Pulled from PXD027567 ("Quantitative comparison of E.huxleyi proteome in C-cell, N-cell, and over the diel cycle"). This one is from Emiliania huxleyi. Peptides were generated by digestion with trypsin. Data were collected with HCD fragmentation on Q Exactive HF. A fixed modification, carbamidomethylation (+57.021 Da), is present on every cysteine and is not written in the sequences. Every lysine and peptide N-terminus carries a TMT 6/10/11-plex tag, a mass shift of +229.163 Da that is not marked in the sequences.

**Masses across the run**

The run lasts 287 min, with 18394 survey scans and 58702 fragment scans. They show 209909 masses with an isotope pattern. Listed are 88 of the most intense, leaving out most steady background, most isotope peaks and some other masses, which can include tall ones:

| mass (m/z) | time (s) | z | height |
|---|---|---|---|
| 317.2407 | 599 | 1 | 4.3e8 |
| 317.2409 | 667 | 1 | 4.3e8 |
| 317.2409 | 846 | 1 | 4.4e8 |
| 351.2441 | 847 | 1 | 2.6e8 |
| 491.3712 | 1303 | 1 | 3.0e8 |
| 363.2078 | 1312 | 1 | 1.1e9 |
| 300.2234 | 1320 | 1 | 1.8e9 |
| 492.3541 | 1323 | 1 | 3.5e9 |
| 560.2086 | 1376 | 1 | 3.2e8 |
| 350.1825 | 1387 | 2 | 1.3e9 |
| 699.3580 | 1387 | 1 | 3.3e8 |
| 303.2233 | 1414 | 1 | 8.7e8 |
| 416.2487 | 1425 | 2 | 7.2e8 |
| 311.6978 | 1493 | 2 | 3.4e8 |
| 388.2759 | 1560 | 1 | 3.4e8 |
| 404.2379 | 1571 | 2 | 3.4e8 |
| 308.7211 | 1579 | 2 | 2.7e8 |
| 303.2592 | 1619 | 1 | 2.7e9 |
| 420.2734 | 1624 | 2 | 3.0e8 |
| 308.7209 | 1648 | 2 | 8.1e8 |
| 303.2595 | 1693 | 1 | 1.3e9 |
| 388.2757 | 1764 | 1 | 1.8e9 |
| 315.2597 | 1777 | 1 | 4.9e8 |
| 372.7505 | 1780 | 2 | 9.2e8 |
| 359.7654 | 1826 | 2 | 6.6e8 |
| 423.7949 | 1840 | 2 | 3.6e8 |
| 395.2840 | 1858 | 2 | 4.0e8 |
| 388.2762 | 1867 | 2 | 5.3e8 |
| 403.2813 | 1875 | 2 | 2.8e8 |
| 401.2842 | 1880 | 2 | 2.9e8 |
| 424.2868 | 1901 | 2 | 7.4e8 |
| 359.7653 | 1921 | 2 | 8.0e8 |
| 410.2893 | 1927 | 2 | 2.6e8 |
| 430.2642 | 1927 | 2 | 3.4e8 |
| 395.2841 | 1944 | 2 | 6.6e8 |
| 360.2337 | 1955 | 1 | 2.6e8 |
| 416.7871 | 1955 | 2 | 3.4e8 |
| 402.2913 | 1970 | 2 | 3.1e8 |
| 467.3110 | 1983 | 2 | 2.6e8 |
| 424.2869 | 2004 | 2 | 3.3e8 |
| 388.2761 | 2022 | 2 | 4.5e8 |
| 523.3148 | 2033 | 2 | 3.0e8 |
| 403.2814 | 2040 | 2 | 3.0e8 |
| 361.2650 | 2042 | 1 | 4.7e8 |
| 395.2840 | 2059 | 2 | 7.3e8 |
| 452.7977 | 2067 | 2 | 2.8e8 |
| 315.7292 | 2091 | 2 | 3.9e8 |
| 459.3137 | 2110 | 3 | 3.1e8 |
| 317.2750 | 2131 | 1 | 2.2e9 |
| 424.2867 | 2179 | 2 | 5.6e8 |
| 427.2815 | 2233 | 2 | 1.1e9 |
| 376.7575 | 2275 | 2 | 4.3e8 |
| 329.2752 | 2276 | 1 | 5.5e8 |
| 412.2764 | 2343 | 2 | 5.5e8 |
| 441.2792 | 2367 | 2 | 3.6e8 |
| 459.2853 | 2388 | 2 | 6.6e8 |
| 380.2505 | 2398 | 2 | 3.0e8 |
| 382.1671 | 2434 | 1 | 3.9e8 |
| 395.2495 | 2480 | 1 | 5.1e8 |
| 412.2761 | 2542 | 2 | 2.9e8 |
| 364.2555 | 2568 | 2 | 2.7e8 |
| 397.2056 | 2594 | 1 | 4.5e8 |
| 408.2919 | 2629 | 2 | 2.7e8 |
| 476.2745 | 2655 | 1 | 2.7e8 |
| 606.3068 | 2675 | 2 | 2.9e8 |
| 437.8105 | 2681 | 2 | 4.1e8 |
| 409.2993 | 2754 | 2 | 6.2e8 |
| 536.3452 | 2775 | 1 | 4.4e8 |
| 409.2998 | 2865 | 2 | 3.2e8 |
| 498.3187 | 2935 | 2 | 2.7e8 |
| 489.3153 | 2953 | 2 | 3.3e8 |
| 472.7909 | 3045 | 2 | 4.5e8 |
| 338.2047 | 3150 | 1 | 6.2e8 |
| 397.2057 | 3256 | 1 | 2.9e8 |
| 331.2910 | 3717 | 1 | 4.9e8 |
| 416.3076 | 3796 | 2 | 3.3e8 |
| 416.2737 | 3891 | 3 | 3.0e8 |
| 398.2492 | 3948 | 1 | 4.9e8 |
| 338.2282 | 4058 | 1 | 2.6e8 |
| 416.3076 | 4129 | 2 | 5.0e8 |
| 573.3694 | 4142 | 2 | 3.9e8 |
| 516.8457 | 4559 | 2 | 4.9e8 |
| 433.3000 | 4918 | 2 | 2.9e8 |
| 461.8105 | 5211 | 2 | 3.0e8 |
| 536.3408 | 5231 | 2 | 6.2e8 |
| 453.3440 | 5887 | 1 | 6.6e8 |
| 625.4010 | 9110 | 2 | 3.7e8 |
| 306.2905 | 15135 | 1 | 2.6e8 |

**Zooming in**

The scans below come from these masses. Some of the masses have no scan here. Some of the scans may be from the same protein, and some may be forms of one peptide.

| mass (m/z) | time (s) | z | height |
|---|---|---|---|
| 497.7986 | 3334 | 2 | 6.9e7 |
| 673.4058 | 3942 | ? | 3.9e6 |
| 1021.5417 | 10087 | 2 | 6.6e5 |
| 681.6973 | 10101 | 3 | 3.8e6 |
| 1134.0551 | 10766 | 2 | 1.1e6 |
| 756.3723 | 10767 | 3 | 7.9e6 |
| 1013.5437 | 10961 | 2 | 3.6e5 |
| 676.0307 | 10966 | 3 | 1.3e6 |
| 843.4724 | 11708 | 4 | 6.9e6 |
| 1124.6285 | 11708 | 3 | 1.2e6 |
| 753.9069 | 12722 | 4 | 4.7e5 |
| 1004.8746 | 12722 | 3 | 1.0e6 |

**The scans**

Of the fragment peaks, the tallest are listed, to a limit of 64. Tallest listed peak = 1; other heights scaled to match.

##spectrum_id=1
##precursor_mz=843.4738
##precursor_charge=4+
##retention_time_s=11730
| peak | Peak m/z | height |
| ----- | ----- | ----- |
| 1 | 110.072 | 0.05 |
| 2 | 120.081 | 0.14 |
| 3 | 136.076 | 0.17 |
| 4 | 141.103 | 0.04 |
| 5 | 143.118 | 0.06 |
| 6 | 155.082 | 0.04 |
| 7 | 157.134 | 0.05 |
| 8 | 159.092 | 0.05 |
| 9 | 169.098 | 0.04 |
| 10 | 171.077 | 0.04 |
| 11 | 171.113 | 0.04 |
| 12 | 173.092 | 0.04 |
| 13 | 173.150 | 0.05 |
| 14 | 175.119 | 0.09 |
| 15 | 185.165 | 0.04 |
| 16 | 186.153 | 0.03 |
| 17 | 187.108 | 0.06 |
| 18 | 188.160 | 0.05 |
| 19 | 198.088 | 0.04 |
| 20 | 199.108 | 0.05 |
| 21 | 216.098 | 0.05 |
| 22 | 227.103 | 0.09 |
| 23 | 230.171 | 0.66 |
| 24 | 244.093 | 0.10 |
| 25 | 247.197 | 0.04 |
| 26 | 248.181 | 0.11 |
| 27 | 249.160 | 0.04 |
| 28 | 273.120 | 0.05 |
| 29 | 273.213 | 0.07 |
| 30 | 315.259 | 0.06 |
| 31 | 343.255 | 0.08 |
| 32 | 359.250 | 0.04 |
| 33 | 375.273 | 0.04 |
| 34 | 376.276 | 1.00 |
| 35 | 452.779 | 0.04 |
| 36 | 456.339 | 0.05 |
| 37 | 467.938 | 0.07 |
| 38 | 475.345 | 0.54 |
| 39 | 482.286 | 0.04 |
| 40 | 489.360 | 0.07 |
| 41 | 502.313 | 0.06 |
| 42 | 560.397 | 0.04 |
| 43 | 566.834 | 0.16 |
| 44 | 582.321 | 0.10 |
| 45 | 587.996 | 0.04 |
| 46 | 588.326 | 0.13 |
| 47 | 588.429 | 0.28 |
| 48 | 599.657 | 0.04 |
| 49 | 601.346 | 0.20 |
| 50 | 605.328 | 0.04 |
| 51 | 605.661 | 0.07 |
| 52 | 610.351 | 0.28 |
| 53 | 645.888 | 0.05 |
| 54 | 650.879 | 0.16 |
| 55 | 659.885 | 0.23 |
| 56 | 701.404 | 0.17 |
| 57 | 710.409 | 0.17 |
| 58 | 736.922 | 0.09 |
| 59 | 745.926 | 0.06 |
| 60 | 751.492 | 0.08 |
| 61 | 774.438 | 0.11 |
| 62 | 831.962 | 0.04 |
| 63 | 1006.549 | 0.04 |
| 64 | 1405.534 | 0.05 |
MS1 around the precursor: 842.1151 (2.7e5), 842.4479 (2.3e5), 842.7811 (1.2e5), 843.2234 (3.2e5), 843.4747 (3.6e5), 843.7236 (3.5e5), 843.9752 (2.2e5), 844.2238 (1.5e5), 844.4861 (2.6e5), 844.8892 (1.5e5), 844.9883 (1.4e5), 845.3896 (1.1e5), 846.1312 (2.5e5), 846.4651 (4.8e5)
Best candidate: KTESVESVTAGNTCALVGIDQYIVK picked at isotope +1, 98%
Identified fragments: 136.076 imm. Y, 143.118 int(GI-CO), 155.082 int(TA-H2O), 169.098 int(SV-H2O), 171.113 int(GI), 173.092 int(TA), 187.108 int(SV), 198.088 int(NT-H2O), 216.098 int(NT), 230.171 intact tag, 244.093 int(DQ), 273.120 int(GNT), 359.250 y(1)-NH3, 376.276 y(1), 452.779 b(4)^2+, 475.345 y(2), 502.313 b(5)^2+, 566.834 b(6)^2+, 588.429 y(3), 601.346 b(7)-H2O^2+, 610.351 b(7)^2+, 650.879 b(8)-H2O^2+, 659.885 b(8)^2+, 701.404 b(9)-H2O^2+, 710.409 b(9)^2+, 736.922 b(10)-H2O^2+, 745.926 b(10)^2+, 751.492 y(4), 774.438 b(11)^2+

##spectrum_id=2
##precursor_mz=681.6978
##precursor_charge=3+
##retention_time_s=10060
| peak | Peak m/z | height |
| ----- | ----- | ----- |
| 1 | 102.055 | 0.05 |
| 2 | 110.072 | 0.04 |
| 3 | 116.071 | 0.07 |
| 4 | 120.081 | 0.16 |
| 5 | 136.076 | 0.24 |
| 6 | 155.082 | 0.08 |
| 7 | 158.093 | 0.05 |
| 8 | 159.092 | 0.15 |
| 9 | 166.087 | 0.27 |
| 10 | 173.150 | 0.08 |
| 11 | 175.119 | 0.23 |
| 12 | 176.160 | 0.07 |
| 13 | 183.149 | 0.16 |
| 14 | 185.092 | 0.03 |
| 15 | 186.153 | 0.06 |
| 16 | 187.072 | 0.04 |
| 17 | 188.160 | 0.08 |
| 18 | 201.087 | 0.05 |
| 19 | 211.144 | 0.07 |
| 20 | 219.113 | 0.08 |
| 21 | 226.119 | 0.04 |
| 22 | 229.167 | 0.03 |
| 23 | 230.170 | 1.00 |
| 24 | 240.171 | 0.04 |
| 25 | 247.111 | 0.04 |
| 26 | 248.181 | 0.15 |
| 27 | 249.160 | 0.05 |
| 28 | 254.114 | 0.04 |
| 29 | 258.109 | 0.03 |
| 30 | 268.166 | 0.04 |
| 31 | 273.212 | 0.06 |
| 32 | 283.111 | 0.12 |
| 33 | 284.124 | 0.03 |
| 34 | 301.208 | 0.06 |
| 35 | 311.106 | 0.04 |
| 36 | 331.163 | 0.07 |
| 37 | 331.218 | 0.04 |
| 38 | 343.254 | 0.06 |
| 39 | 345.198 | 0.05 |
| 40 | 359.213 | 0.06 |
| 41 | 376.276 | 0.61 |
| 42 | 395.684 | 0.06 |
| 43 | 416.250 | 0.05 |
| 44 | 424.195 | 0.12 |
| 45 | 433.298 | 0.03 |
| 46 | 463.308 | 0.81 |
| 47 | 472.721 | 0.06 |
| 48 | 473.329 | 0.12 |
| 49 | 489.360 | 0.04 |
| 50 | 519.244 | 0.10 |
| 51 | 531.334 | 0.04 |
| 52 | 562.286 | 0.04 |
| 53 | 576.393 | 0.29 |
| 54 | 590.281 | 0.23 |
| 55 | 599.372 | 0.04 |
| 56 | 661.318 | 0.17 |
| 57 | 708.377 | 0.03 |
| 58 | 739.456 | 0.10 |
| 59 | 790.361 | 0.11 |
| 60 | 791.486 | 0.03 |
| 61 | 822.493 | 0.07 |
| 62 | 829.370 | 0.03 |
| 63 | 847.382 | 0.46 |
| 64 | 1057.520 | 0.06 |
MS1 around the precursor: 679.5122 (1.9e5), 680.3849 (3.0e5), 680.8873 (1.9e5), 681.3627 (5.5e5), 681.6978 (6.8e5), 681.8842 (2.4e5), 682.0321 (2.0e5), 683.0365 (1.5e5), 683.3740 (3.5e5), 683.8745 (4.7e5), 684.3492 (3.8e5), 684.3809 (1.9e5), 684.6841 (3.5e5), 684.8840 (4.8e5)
Best candidate: ECAAEGPLVM[+15.9949]YISK picked at isotope +1, 99%
Identified fragments: 102.055 imm. E, 136.076 imm. Y, 155.082 int(GP), 183.149 int(PL-CO), 187.072 int(EG), 201.087 int(AE), 211.144 int(PL), 230.170 intact tag, 247.111 int(VM[+15.9949]), 258.109 int(AEG), 268.166 int(GPL), 283.111 int(M[+15.9949]Y-CO), 284.124 int(EGP), 311.106 int(M[+15.9949]Y), 331.218 a(1), 359.213 b(1), 376.276 y(1), 463.308 y(2), 519.244 b(2), 562.286 a(3), 576.393 y(3), 590.281 b(3), 661.318 b(4), 739.456 y(4), 790.361 b(5), 822.493 y(5)-CH4SO, 829.370 b(6)-H2O, 847.382 b(6), 1057.520 b(8)

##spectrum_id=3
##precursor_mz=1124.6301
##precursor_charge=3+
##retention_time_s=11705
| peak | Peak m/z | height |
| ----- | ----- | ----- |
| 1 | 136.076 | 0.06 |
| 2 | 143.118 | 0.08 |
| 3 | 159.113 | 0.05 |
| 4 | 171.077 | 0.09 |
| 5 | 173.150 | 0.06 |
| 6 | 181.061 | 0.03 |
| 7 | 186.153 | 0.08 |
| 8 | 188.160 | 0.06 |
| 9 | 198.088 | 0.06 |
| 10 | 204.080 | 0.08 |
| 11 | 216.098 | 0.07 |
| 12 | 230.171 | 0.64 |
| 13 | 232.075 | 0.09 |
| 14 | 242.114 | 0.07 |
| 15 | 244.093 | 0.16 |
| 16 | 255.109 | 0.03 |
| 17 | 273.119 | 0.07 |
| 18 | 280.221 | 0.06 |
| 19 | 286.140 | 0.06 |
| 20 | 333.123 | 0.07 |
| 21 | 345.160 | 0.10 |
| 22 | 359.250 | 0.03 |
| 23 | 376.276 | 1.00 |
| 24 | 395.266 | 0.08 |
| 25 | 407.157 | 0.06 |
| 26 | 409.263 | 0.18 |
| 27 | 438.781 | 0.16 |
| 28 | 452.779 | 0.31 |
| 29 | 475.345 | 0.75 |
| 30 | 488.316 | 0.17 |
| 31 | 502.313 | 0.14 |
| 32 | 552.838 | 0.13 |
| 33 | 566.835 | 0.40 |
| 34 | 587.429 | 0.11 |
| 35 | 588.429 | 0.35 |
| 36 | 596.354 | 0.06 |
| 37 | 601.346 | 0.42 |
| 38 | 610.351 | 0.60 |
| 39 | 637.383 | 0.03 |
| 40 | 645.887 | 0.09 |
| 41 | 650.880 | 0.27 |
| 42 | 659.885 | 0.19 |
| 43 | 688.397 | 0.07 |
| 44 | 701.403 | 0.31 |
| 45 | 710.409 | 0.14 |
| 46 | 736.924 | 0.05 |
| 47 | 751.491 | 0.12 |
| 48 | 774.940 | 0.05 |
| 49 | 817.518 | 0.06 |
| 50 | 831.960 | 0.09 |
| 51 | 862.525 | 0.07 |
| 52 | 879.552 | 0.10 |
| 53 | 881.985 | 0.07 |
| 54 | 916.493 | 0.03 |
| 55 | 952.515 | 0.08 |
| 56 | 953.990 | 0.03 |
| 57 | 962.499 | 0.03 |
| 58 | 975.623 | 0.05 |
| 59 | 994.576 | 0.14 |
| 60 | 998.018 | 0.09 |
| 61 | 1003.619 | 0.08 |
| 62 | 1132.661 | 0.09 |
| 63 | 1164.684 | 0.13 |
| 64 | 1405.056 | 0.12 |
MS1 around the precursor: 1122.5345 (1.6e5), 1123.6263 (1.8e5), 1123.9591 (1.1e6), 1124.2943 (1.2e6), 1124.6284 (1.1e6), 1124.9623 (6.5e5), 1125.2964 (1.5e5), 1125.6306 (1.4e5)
Best candidate: KTESVESVTAGNTCALVGIDQYIVK picked at isotope +2, 95%
Identified fragments: 136.076 imm. Y, 198.088 int(NT-H2O), 204.080 int(CA-CO), 216.098 int(NT), 230.171 intact tag, 232.075 int(CA), 244.093 int(DQ), 255.109 int(GNT-H2O), 273.119 int(GNT), 286.140 int(GID), 333.123 int(TCA), 345.160 int(CAL), 359.250 y(1)-NH3, 376.276 y(1), 407.157 int(DQY), 409.263 b(3)^2+, 452.779 b(4)^2+, 475.345 y(2), 502.313 b(5)^2+, 566.835 b(6)^2+, 587.429 b(1), 588.429 y(3), 601.346 b(7)-H2O^2+, 610.351 b(7)^2+, 650.880 b(8)-H2O^2+, 659.885 b(8)^2+, 701.403 b(9)-H2O^2+, 710.409 b(9)^2+, 736.924 b(10)-H2O^2+, 751.491 y(4), 817.518 b(3), 862.525 y(5)-NH3, 879.552 y(5), 881.985 b(13)^2+, 975.623 a(5), 994.576 y(6), 1003.619 b(5), 1132.661 b(6), 1164.684 y(8)

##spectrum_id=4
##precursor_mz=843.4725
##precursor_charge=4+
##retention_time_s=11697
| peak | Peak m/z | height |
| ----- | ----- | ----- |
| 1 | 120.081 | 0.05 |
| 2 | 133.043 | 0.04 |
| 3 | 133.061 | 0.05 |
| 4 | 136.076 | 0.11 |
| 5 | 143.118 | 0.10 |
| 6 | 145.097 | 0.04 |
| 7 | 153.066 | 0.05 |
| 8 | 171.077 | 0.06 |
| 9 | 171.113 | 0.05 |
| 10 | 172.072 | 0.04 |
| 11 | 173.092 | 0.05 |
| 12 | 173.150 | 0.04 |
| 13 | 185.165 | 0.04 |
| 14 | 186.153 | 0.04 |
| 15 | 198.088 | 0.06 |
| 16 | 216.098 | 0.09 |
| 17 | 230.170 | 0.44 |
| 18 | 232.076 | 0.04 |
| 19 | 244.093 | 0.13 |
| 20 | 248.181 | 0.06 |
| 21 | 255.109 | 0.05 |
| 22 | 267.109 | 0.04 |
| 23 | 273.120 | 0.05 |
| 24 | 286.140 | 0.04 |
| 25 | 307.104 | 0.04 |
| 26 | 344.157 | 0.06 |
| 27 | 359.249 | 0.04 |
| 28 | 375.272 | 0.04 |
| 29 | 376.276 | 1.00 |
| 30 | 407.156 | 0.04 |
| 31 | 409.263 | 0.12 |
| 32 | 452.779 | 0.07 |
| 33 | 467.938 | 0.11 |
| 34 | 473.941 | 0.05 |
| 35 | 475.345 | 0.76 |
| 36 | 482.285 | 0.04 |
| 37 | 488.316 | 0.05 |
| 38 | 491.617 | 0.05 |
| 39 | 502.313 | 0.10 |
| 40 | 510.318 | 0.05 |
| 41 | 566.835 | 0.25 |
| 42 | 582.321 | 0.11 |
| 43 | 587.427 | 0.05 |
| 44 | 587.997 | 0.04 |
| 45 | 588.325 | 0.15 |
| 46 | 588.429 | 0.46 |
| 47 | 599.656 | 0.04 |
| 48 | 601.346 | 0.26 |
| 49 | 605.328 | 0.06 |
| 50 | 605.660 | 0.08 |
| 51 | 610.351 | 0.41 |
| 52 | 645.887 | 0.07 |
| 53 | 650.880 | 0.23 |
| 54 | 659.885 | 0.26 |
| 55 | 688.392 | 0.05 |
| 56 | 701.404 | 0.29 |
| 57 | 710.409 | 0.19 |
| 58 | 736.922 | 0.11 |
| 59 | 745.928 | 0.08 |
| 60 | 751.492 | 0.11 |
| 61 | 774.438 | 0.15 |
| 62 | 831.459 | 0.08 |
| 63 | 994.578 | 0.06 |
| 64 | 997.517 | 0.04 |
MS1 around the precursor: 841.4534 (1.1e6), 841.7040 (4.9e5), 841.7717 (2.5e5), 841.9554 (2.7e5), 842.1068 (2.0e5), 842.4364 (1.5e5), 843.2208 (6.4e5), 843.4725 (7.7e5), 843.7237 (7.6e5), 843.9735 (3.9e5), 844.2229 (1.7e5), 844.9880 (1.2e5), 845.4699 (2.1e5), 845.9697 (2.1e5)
Best candidate: KTESVESVTAGNTCALVGIDQYIVK picked at isotope +1, 99%
Identified fragments: 133.043 imm. C(cam), 136.076 imm. Y, 143.118 int(GI-CO), 145.097 int(TA-CO), 171.113 int(GI), 172.072 int(GN), 173.092 int(TA), 198.088 int(NT-H2O), 216.098 int(NT), 230.170 intact tag, 232.076 int(CA), 244.093 int(DQ), 255.109 int(GNT-H2O), 273.120 int(GNT), 286.140 int(GID), 344.157 int(TAGN), 359.249 y(1)-NH3, 376.276 y(1), 407.156 int(DQY), 409.263 b(3)^2+, 452.779 b(4)^2+, 475.345 y(2), 502.313 b(5)^2+, 566.835 b(6)^2+, 587.427 b(1), 588.429 y(3), 601.346 b(7)-H2O^2+, 610.351 b(7)^2+, 650.880 b(8)-H2O^2+, 659.885 b(8)^2+, 701.404 b(9)-H2O^2+, 710.409 b(9)^2+, 736.922 b(10)-H2O^2+, 745.928 b(10)^2+, 751.492 y(4), 774.438 b(11)^2+, 831.459 b(12)^2+, 994.578 y(6), 997.517 b(15)^2+

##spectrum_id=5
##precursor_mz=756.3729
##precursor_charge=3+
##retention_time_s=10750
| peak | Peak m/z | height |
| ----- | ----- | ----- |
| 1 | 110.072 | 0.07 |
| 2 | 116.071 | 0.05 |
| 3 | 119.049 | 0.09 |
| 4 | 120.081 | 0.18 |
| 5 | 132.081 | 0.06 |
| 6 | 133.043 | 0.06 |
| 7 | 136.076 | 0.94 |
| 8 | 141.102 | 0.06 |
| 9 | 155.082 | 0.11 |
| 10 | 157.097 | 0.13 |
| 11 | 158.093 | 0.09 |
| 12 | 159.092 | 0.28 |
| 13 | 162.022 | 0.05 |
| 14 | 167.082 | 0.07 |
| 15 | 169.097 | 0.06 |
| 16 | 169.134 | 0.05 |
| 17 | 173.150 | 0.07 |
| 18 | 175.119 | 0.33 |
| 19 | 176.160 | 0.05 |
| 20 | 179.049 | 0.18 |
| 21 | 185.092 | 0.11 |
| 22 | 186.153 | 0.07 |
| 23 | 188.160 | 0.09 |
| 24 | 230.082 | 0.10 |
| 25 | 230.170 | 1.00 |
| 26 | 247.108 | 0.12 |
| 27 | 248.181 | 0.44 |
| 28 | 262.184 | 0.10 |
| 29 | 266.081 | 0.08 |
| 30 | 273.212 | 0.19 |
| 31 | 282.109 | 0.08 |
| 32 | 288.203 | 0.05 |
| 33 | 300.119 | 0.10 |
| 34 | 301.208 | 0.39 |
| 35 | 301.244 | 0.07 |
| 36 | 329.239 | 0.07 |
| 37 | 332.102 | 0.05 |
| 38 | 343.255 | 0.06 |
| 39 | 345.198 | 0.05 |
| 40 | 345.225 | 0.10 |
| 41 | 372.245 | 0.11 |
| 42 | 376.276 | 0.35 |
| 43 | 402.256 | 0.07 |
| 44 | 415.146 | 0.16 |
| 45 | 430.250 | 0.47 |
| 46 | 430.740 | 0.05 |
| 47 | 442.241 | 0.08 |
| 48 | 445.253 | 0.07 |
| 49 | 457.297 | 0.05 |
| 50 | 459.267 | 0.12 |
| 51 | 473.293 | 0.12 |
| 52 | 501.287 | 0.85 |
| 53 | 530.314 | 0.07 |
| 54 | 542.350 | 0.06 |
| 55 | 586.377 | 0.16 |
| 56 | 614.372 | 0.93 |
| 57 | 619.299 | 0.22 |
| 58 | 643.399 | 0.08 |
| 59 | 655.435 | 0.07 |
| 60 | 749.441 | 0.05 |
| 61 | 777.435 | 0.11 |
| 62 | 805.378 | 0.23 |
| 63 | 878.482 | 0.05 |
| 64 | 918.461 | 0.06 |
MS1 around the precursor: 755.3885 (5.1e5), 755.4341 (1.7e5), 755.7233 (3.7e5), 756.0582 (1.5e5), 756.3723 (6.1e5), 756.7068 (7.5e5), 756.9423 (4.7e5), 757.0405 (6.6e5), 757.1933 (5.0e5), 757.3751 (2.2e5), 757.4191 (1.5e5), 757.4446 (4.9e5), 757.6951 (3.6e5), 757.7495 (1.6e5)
Best candidate: AEALYTGPSDDIWCNGIR, 99%
Identified fragments: 133.043 imm. C(cam), 136.076 imm. Y, 155.082 int(GP), 157.097 int(PS-CO), 158.093 y(1)-NH3, 159.092 imm. W, 167.082 int(PS-H2O), 175.119 y(1), 185.092 int(PS), 230.170 intact tag, 273.212 a(1), 282.109 int(PSD-H2O), 288.203 y(2), 300.119 int(PSD), 301.208 b(1), 332.102 int(CNG), 345.225 y(3), 402.256 a(2), 415.146 int(PSDD), 430.250 b(2), 442.241 y(4)-NH3, 459.267 y(4), 473.293 a(3), 501.287 b(3), 586.377 a(4), 614.372 b(4), 619.299 y(5), 749.441 a(5), 777.435 b(5), 805.378 y(6), 878.482 b(6), 918.461 y(7)

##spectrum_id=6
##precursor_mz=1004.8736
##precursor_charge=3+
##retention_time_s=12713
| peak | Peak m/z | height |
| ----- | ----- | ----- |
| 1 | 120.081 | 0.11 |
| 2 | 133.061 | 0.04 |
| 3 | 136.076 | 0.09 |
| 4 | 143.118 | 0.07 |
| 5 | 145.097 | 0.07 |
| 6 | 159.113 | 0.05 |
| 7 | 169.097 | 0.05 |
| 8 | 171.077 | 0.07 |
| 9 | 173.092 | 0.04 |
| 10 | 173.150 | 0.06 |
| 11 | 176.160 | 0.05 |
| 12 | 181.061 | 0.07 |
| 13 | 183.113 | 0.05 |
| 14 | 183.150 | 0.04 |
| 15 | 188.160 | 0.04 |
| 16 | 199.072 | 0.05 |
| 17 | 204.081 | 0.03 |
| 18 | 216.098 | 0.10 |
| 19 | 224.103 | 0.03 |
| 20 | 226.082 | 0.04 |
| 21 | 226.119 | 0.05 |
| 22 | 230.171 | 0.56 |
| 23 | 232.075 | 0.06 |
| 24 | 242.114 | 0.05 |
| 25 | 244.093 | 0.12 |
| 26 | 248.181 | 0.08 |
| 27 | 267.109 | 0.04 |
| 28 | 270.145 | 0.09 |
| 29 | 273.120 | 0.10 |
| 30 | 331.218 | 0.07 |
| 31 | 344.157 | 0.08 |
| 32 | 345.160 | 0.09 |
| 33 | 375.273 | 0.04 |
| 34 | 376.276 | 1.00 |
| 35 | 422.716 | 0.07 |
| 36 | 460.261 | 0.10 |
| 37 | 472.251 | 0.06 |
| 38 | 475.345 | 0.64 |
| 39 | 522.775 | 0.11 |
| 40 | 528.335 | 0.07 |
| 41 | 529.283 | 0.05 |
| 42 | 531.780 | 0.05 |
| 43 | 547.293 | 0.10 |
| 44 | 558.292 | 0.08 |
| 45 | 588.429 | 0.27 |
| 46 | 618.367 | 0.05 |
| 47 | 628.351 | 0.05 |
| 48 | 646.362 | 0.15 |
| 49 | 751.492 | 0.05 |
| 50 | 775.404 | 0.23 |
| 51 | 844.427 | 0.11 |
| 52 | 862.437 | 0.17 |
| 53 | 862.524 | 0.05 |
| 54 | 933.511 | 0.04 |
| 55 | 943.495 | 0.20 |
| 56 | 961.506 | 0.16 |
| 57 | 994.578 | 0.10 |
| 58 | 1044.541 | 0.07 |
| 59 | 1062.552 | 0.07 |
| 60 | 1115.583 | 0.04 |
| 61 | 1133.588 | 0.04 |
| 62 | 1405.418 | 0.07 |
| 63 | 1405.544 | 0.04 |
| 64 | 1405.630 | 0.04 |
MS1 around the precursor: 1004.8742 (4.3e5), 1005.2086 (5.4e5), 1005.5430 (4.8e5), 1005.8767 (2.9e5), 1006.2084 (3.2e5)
Best candidate: TESVESVTAGNTCALVGIDQYIVK, 99%
Identified fragments: 136.076 imm. Y, 145.097 int(TA-CO), 173.092 int(TA), 204.081 int(CA-CO), 216.098 int(NT), 230.171 intact tag, 232.075 int(CA), 244.093 int(DQ), 273.120 int(GNT), 331.218 b(1), 344.157 int(TAGN), 345.160 int(CAL), 376.276 y(1), 460.261 b(2), 475.345 y(2), 529.283 b(3)-H2O, 547.293 b(3), 588.429 y(3), 618.367 a(4), 628.351 b(4)-H2O, 646.362 b(4), 751.492 y(4), 775.404 b(5), 844.427 b(6)-H2O, 862.437 b(6), 862.524 y(5)-NH3, 933.511 a(7), 943.495 b(7)-H2O, 961.506 b(7), 994.578 y(6), 1044.541 b(8)-H2O, 1062.552 b(8), 1115.583 b(9)-H2O, 1133.588 b(9)

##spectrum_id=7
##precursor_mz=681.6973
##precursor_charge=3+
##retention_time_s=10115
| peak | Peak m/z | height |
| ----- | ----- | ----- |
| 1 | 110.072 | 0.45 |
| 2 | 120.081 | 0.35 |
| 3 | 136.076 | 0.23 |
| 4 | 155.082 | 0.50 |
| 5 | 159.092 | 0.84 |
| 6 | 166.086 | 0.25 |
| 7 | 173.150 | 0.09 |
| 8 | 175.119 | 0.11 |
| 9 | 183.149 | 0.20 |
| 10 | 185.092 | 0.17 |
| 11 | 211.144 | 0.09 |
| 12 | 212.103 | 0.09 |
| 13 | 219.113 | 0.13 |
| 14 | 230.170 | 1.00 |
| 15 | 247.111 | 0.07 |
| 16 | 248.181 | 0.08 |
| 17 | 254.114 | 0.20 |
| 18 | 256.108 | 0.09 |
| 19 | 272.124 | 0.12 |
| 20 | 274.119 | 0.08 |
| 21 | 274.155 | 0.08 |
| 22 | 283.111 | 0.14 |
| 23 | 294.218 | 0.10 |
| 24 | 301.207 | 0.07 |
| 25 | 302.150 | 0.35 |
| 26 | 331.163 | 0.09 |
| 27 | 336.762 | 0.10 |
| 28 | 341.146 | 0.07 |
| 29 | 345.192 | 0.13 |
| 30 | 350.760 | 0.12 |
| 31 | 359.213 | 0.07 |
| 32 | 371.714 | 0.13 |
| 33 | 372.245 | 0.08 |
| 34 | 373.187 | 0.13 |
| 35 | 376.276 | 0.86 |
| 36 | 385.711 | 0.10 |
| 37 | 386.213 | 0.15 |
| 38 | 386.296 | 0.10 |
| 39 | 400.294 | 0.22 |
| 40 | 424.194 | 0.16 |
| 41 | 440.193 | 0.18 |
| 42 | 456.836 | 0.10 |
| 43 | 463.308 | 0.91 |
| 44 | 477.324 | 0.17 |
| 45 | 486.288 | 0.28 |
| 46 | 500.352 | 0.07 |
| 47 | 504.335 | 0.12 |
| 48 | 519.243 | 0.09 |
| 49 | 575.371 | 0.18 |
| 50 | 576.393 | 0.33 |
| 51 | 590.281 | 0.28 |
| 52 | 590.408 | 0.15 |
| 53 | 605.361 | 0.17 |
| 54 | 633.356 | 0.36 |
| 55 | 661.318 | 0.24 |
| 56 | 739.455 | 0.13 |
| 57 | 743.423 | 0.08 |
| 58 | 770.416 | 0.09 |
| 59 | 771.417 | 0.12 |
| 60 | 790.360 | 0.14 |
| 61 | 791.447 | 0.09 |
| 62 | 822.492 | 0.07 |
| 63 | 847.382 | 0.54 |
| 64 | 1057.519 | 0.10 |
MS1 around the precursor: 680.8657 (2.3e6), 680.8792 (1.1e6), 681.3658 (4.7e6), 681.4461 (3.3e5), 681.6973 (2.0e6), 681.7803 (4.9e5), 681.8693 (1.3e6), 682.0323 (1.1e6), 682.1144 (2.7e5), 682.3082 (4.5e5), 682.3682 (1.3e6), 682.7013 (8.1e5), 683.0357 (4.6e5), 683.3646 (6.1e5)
Best candidate: ECAAEGPLVM[+15.9949]YISK picked at isotope +1, 99%
Identified fragments: 136.076 imm. Y, 230.170 intact tag, 254.114 int(AAE-H2O), 272.124 int(AAE), 359.213 b(1), 376.276 y(1), 463.308 y(2), 519.243 b(2), 576.393 y(3), 590.281 b(3), 661.318 b(4), 739.455 y(4), 790.360 b(5), 822.492 y(5)-CH4SO, 847.382 b(6), 1057.519 b(8)

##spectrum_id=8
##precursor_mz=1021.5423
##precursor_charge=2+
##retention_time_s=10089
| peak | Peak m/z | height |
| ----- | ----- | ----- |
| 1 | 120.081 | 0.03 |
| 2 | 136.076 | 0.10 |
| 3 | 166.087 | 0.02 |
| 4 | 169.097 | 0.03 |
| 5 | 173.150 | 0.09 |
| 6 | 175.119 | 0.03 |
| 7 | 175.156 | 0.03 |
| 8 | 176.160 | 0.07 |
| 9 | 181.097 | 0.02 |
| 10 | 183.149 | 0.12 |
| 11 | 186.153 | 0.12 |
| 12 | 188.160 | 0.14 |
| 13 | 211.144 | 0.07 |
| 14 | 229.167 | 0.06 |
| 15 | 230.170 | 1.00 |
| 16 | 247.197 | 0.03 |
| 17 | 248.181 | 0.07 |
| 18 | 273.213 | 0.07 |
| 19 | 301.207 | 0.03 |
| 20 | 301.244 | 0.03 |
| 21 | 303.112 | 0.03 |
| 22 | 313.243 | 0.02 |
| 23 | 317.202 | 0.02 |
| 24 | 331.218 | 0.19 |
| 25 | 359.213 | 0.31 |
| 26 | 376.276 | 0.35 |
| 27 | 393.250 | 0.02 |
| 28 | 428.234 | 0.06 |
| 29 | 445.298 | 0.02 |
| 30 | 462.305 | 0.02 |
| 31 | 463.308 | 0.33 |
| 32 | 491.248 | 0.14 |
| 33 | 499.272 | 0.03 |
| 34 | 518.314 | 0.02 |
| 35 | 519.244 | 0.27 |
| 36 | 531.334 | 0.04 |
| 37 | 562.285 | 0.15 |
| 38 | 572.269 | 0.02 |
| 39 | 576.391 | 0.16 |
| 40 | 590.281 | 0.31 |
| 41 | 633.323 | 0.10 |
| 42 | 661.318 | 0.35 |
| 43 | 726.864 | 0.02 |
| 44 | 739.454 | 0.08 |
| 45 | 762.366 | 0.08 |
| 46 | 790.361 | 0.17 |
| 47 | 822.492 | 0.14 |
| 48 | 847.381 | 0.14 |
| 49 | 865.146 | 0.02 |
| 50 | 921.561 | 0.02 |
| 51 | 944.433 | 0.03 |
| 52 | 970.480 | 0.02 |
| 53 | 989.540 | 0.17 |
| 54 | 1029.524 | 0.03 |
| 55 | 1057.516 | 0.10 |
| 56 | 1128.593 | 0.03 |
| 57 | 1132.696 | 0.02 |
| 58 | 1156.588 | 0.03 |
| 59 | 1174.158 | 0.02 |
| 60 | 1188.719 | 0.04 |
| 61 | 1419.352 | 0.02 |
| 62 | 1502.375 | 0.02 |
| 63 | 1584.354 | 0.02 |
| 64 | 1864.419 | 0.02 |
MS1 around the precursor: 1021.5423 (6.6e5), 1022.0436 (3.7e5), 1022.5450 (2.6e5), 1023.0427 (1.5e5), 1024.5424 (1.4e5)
Best candidate: ECAAEGPLVM[+15.9949]YISK, 99%
Identified fragments: 136.076 imm. Y, 183.149 int(PL-CO), 211.144 int(PL), 230.170 intact tag, 303.112 int(CAA), 331.218 a(1), 359.213 b(1), 376.276 y(1), 445.298 y(2)-H2O, 463.308 y(2), 491.248 a(2), 519.244 b(2), 562.285 a(3), 572.269 b(3)-H2O, 576.391 y(3), 590.281 b(3), 633.323 a(4), 661.318 b(4), 739.454 y(4), 762.366 a(5), 790.361 b(5), 822.492 y(5)-CH4SO, 847.381 b(6), 921.561 y(6)-CH4SO, 944.433 b(7), 989.540 precursor-CH4SO^2+, 1029.524 a(8), 1057.516 b(8), 1128.593 a(9), 1156.588 b(9), 1188.719 y(9)-CH4SO

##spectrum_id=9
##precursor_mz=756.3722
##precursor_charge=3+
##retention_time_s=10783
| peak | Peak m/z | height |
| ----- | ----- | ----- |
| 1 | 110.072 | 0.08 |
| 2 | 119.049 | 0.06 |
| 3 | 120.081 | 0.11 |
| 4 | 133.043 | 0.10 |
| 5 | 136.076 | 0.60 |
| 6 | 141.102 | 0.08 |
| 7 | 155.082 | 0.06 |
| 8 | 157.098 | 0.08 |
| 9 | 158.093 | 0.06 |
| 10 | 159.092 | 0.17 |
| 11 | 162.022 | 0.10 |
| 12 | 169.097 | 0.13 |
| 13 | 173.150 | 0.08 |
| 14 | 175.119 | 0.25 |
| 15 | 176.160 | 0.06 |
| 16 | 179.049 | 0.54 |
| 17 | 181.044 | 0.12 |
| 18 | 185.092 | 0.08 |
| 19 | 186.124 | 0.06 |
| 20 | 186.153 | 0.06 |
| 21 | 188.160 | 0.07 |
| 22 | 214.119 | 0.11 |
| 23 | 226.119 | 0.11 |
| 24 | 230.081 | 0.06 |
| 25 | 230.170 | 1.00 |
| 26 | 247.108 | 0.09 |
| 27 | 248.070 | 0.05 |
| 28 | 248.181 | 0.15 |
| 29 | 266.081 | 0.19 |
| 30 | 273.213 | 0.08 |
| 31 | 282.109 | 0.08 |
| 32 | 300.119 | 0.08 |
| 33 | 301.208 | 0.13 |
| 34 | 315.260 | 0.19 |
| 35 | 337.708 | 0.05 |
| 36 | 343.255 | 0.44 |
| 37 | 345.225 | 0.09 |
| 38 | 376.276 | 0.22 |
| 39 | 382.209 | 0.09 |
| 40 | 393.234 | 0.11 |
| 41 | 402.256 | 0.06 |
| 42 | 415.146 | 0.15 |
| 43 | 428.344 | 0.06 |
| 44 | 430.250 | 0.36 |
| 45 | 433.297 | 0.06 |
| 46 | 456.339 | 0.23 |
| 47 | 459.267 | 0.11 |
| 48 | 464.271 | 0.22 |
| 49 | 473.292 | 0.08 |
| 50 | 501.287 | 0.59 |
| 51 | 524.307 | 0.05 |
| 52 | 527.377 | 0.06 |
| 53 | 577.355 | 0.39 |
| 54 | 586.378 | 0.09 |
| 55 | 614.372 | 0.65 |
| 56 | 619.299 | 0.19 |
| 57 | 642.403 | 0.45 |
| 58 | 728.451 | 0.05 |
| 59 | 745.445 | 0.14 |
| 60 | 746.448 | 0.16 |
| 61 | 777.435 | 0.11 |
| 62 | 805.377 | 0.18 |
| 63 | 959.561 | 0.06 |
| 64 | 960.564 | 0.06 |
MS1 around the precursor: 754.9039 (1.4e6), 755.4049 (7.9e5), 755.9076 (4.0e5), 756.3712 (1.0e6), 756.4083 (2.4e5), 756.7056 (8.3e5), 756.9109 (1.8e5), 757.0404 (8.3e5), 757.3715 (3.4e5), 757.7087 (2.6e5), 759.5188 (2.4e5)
Same precursor as scan 5. Recurring here: that scan's b(3), b(4), b(5), y(1), y(3), y(4), y(5) and y(6).
Best candidate: AEALYTGPSDDIWCNGIR, 99%
Identified fragments: 133.043 imm. C(cam), 136.076 imm. Y, 158.093 y(1)-NH3, 159.092 imm. W, 175.119 y(1), 230.170 intact tag, 273.213 a(1), 282.109 int(PSD-H2O), 300.119 int(PSD), 301.208 b(1), 345.225 y(3), 402.256 a(2), 415.146 int(PSDD), 430.250 b(2), 459.267 y(4), 473.292 a(3), 501.287 b(3), 586.378 a(4), 614.372 b(4), 619.299 y(5), 777.435 b(5), 805.377 y(6)

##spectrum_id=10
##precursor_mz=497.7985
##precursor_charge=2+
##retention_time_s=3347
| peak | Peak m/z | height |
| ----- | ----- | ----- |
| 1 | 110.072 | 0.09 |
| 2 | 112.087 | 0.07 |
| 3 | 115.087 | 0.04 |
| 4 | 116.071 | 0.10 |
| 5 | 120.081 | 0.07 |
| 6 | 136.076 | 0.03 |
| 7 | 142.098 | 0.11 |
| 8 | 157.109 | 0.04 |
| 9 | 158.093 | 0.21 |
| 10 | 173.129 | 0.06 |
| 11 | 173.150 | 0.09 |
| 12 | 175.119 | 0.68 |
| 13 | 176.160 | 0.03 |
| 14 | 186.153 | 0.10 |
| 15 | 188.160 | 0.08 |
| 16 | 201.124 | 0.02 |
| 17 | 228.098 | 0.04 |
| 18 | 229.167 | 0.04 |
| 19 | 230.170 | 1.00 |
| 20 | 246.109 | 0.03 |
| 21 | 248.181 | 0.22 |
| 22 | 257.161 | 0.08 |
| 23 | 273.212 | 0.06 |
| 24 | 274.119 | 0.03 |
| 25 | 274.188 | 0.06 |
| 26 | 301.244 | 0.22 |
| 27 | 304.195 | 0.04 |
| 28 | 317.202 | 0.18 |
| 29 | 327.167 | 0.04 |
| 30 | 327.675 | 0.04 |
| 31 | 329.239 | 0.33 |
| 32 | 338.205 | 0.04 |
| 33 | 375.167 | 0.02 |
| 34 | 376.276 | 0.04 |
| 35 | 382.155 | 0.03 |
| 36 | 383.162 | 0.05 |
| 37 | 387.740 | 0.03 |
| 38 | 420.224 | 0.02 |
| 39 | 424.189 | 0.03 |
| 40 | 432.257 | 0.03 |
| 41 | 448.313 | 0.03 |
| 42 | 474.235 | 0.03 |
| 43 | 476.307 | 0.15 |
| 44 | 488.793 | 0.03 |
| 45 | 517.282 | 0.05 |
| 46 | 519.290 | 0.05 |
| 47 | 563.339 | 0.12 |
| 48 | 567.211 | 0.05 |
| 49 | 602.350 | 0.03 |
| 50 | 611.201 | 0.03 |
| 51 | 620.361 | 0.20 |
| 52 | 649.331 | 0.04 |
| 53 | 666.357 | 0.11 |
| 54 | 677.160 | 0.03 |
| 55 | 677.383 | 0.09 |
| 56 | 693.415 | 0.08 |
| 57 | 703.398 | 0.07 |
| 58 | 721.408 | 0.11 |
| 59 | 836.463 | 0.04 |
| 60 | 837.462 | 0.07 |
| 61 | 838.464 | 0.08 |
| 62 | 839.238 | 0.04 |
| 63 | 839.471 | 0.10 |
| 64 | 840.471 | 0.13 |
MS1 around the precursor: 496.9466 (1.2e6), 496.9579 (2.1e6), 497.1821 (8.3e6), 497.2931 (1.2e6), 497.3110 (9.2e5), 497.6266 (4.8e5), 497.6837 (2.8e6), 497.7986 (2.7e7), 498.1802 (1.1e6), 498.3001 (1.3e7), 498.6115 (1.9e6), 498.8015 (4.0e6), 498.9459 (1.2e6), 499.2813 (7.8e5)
Best candidate: VFSGTVR, 99%
Identified fragments: 112.087 imm. R-NH3, 120.081 imm. F, 157.109 y(1)-H2O, 158.093 y(1)-NH3, 173.129 int(TV-CO), 175.119 y(1), 201.124 int(TV), 228.098 int(SGT-H2O), 230.170 intact tag, 246.109 int(SGT), 257.161 y(2)-NH3, 274.188 y(2), 301.244 a(1), 329.239 b(1), 432.257 y(4), 448.313 a(2), 476.307 b(2), 488.793 precursor-H2O^2+, 519.290 y(5), 563.339 b(3), 602.350 b(4)-H2O, 620.361 b(4), 649.331 y(6)-NH3, 666.357 y(6), 693.415 a(5), 703.398 b(5)-H2O, 721.408 b(5)

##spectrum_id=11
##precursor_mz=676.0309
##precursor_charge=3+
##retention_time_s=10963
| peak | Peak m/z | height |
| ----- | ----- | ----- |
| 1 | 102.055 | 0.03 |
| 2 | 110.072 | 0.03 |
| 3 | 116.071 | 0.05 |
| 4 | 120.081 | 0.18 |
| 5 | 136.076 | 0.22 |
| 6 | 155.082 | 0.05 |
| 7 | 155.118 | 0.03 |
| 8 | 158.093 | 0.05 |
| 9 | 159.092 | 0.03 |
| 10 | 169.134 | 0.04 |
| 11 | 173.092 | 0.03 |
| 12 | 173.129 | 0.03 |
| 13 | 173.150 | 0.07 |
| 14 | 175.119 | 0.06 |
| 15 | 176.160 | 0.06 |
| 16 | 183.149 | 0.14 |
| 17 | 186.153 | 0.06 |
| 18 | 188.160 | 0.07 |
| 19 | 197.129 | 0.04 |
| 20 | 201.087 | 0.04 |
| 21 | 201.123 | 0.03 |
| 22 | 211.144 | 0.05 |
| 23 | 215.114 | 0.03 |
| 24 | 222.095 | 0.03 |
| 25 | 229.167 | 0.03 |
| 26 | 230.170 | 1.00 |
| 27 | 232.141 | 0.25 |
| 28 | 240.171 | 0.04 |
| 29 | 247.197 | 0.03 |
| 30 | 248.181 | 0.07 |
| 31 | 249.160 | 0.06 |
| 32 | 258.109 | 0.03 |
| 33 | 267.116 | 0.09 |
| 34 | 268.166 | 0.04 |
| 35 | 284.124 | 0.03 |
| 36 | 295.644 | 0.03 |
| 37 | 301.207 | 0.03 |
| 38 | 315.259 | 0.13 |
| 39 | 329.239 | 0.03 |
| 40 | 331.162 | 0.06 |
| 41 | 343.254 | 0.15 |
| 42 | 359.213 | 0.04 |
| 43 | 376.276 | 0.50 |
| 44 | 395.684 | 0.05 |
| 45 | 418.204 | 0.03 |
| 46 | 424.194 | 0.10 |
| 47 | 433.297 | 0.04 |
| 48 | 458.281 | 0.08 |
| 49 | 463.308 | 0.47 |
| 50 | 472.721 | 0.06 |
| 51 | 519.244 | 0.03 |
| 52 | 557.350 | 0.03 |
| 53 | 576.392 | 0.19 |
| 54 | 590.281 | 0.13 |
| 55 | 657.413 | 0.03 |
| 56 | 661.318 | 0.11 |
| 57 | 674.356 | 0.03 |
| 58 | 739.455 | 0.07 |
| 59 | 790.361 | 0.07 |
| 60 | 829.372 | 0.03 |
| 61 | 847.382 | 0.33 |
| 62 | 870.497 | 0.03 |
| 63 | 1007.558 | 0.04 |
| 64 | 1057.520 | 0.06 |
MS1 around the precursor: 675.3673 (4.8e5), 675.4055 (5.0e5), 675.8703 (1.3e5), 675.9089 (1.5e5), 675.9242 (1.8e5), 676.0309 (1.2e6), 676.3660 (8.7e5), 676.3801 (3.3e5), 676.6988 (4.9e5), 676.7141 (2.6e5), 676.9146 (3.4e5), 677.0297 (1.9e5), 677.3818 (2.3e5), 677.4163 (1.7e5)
Against scan 8, this peptide measures about 16.00 Da lighter. The peaks in common include that scan's b(4), b(5), b(6), b(8), y(1), y(2), y(3) and y(4).
Best candidate: ECAAEGPLVMYISK, 99%
Identified fragments: 102.055 imm. E, 136.076 imm. Y, 230.170 intact tag, 258.109 int(AEG), 268.166 int(GPL), 284.124 int(EGP), 359.213 b(1), 376.276 y(1), 463.308 y(2), 519.244 b(2), 576.392 y(3), 590.281 b(3), 661.318 b(4), 739.455 y(4), 790.361 b(5), 829.372 b(6)-H2O, 847.382 b(6), 870.497 y(5), 1057.520 b(8)

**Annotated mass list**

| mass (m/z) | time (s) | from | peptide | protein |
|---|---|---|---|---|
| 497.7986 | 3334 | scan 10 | VFSGTVR | Tr-type G domain-containing protein (A0A6U8P4X7) |
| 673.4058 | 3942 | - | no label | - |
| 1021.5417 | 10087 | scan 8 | ECAAEGPLVM[+15.9949]YISK | Tr-type G domain-containing protein (A0A6U8P4X7) |
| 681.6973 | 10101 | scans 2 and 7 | ECAAEGPLVM[+15.9949]YISK picked at isotope +1 | Tr-type G domain-containing protein (A0A6U8P4X7) |
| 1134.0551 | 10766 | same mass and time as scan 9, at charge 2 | AEALYTGPSDDIWCNGIR | Tr-type G domain-containing protein (A0A6U8P4X7) |
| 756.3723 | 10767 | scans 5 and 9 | AEALYTGPSDDIWCNGIR | Tr-type G domain-containing protein (A0A6U8P4X7) |
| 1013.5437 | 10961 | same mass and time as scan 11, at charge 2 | ECAAEGPLVMYISK | Tr-type G domain-containing protein (A0A6U8P4X7) |
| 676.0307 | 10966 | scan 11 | ECAAEGPLVMYISK | Tr-type G domain-containing protein (A0A6U8P4X7) |
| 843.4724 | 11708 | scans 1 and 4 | KTESVESVTAGNTCALVGIDQYIVK picked at isotope +1 | Tr-type G domain-containing protein (A0A6U8P4X7) |
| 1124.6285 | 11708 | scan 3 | KTESVESVTAGNTCALVGIDQYIVK picked at isotope +2 | Tr-type G domain-containing protein (A0A6U8P4X7) |
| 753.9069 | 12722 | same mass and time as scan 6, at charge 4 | TESVESVTAGNTCALVGIDQYIVK | Tr-type G domain-containing protein (A0A6U8P4X7) |
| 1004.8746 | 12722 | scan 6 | TESVESVTAGNTCALVGIDQYIVK | Tr-type G domain-containing protein (A0A6U8P4X7) |

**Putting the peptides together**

- Scans 1, 2, 3, 4, 5, 6, 7, 8, 9, 10 and 11: 5 peptides of Tr-type G domain-containing protein (EHUX00137_LOCUS26788, A0A6U8P4X7). These scans cover residues 351-382, 398-404 and 439-463 of its 849 residues.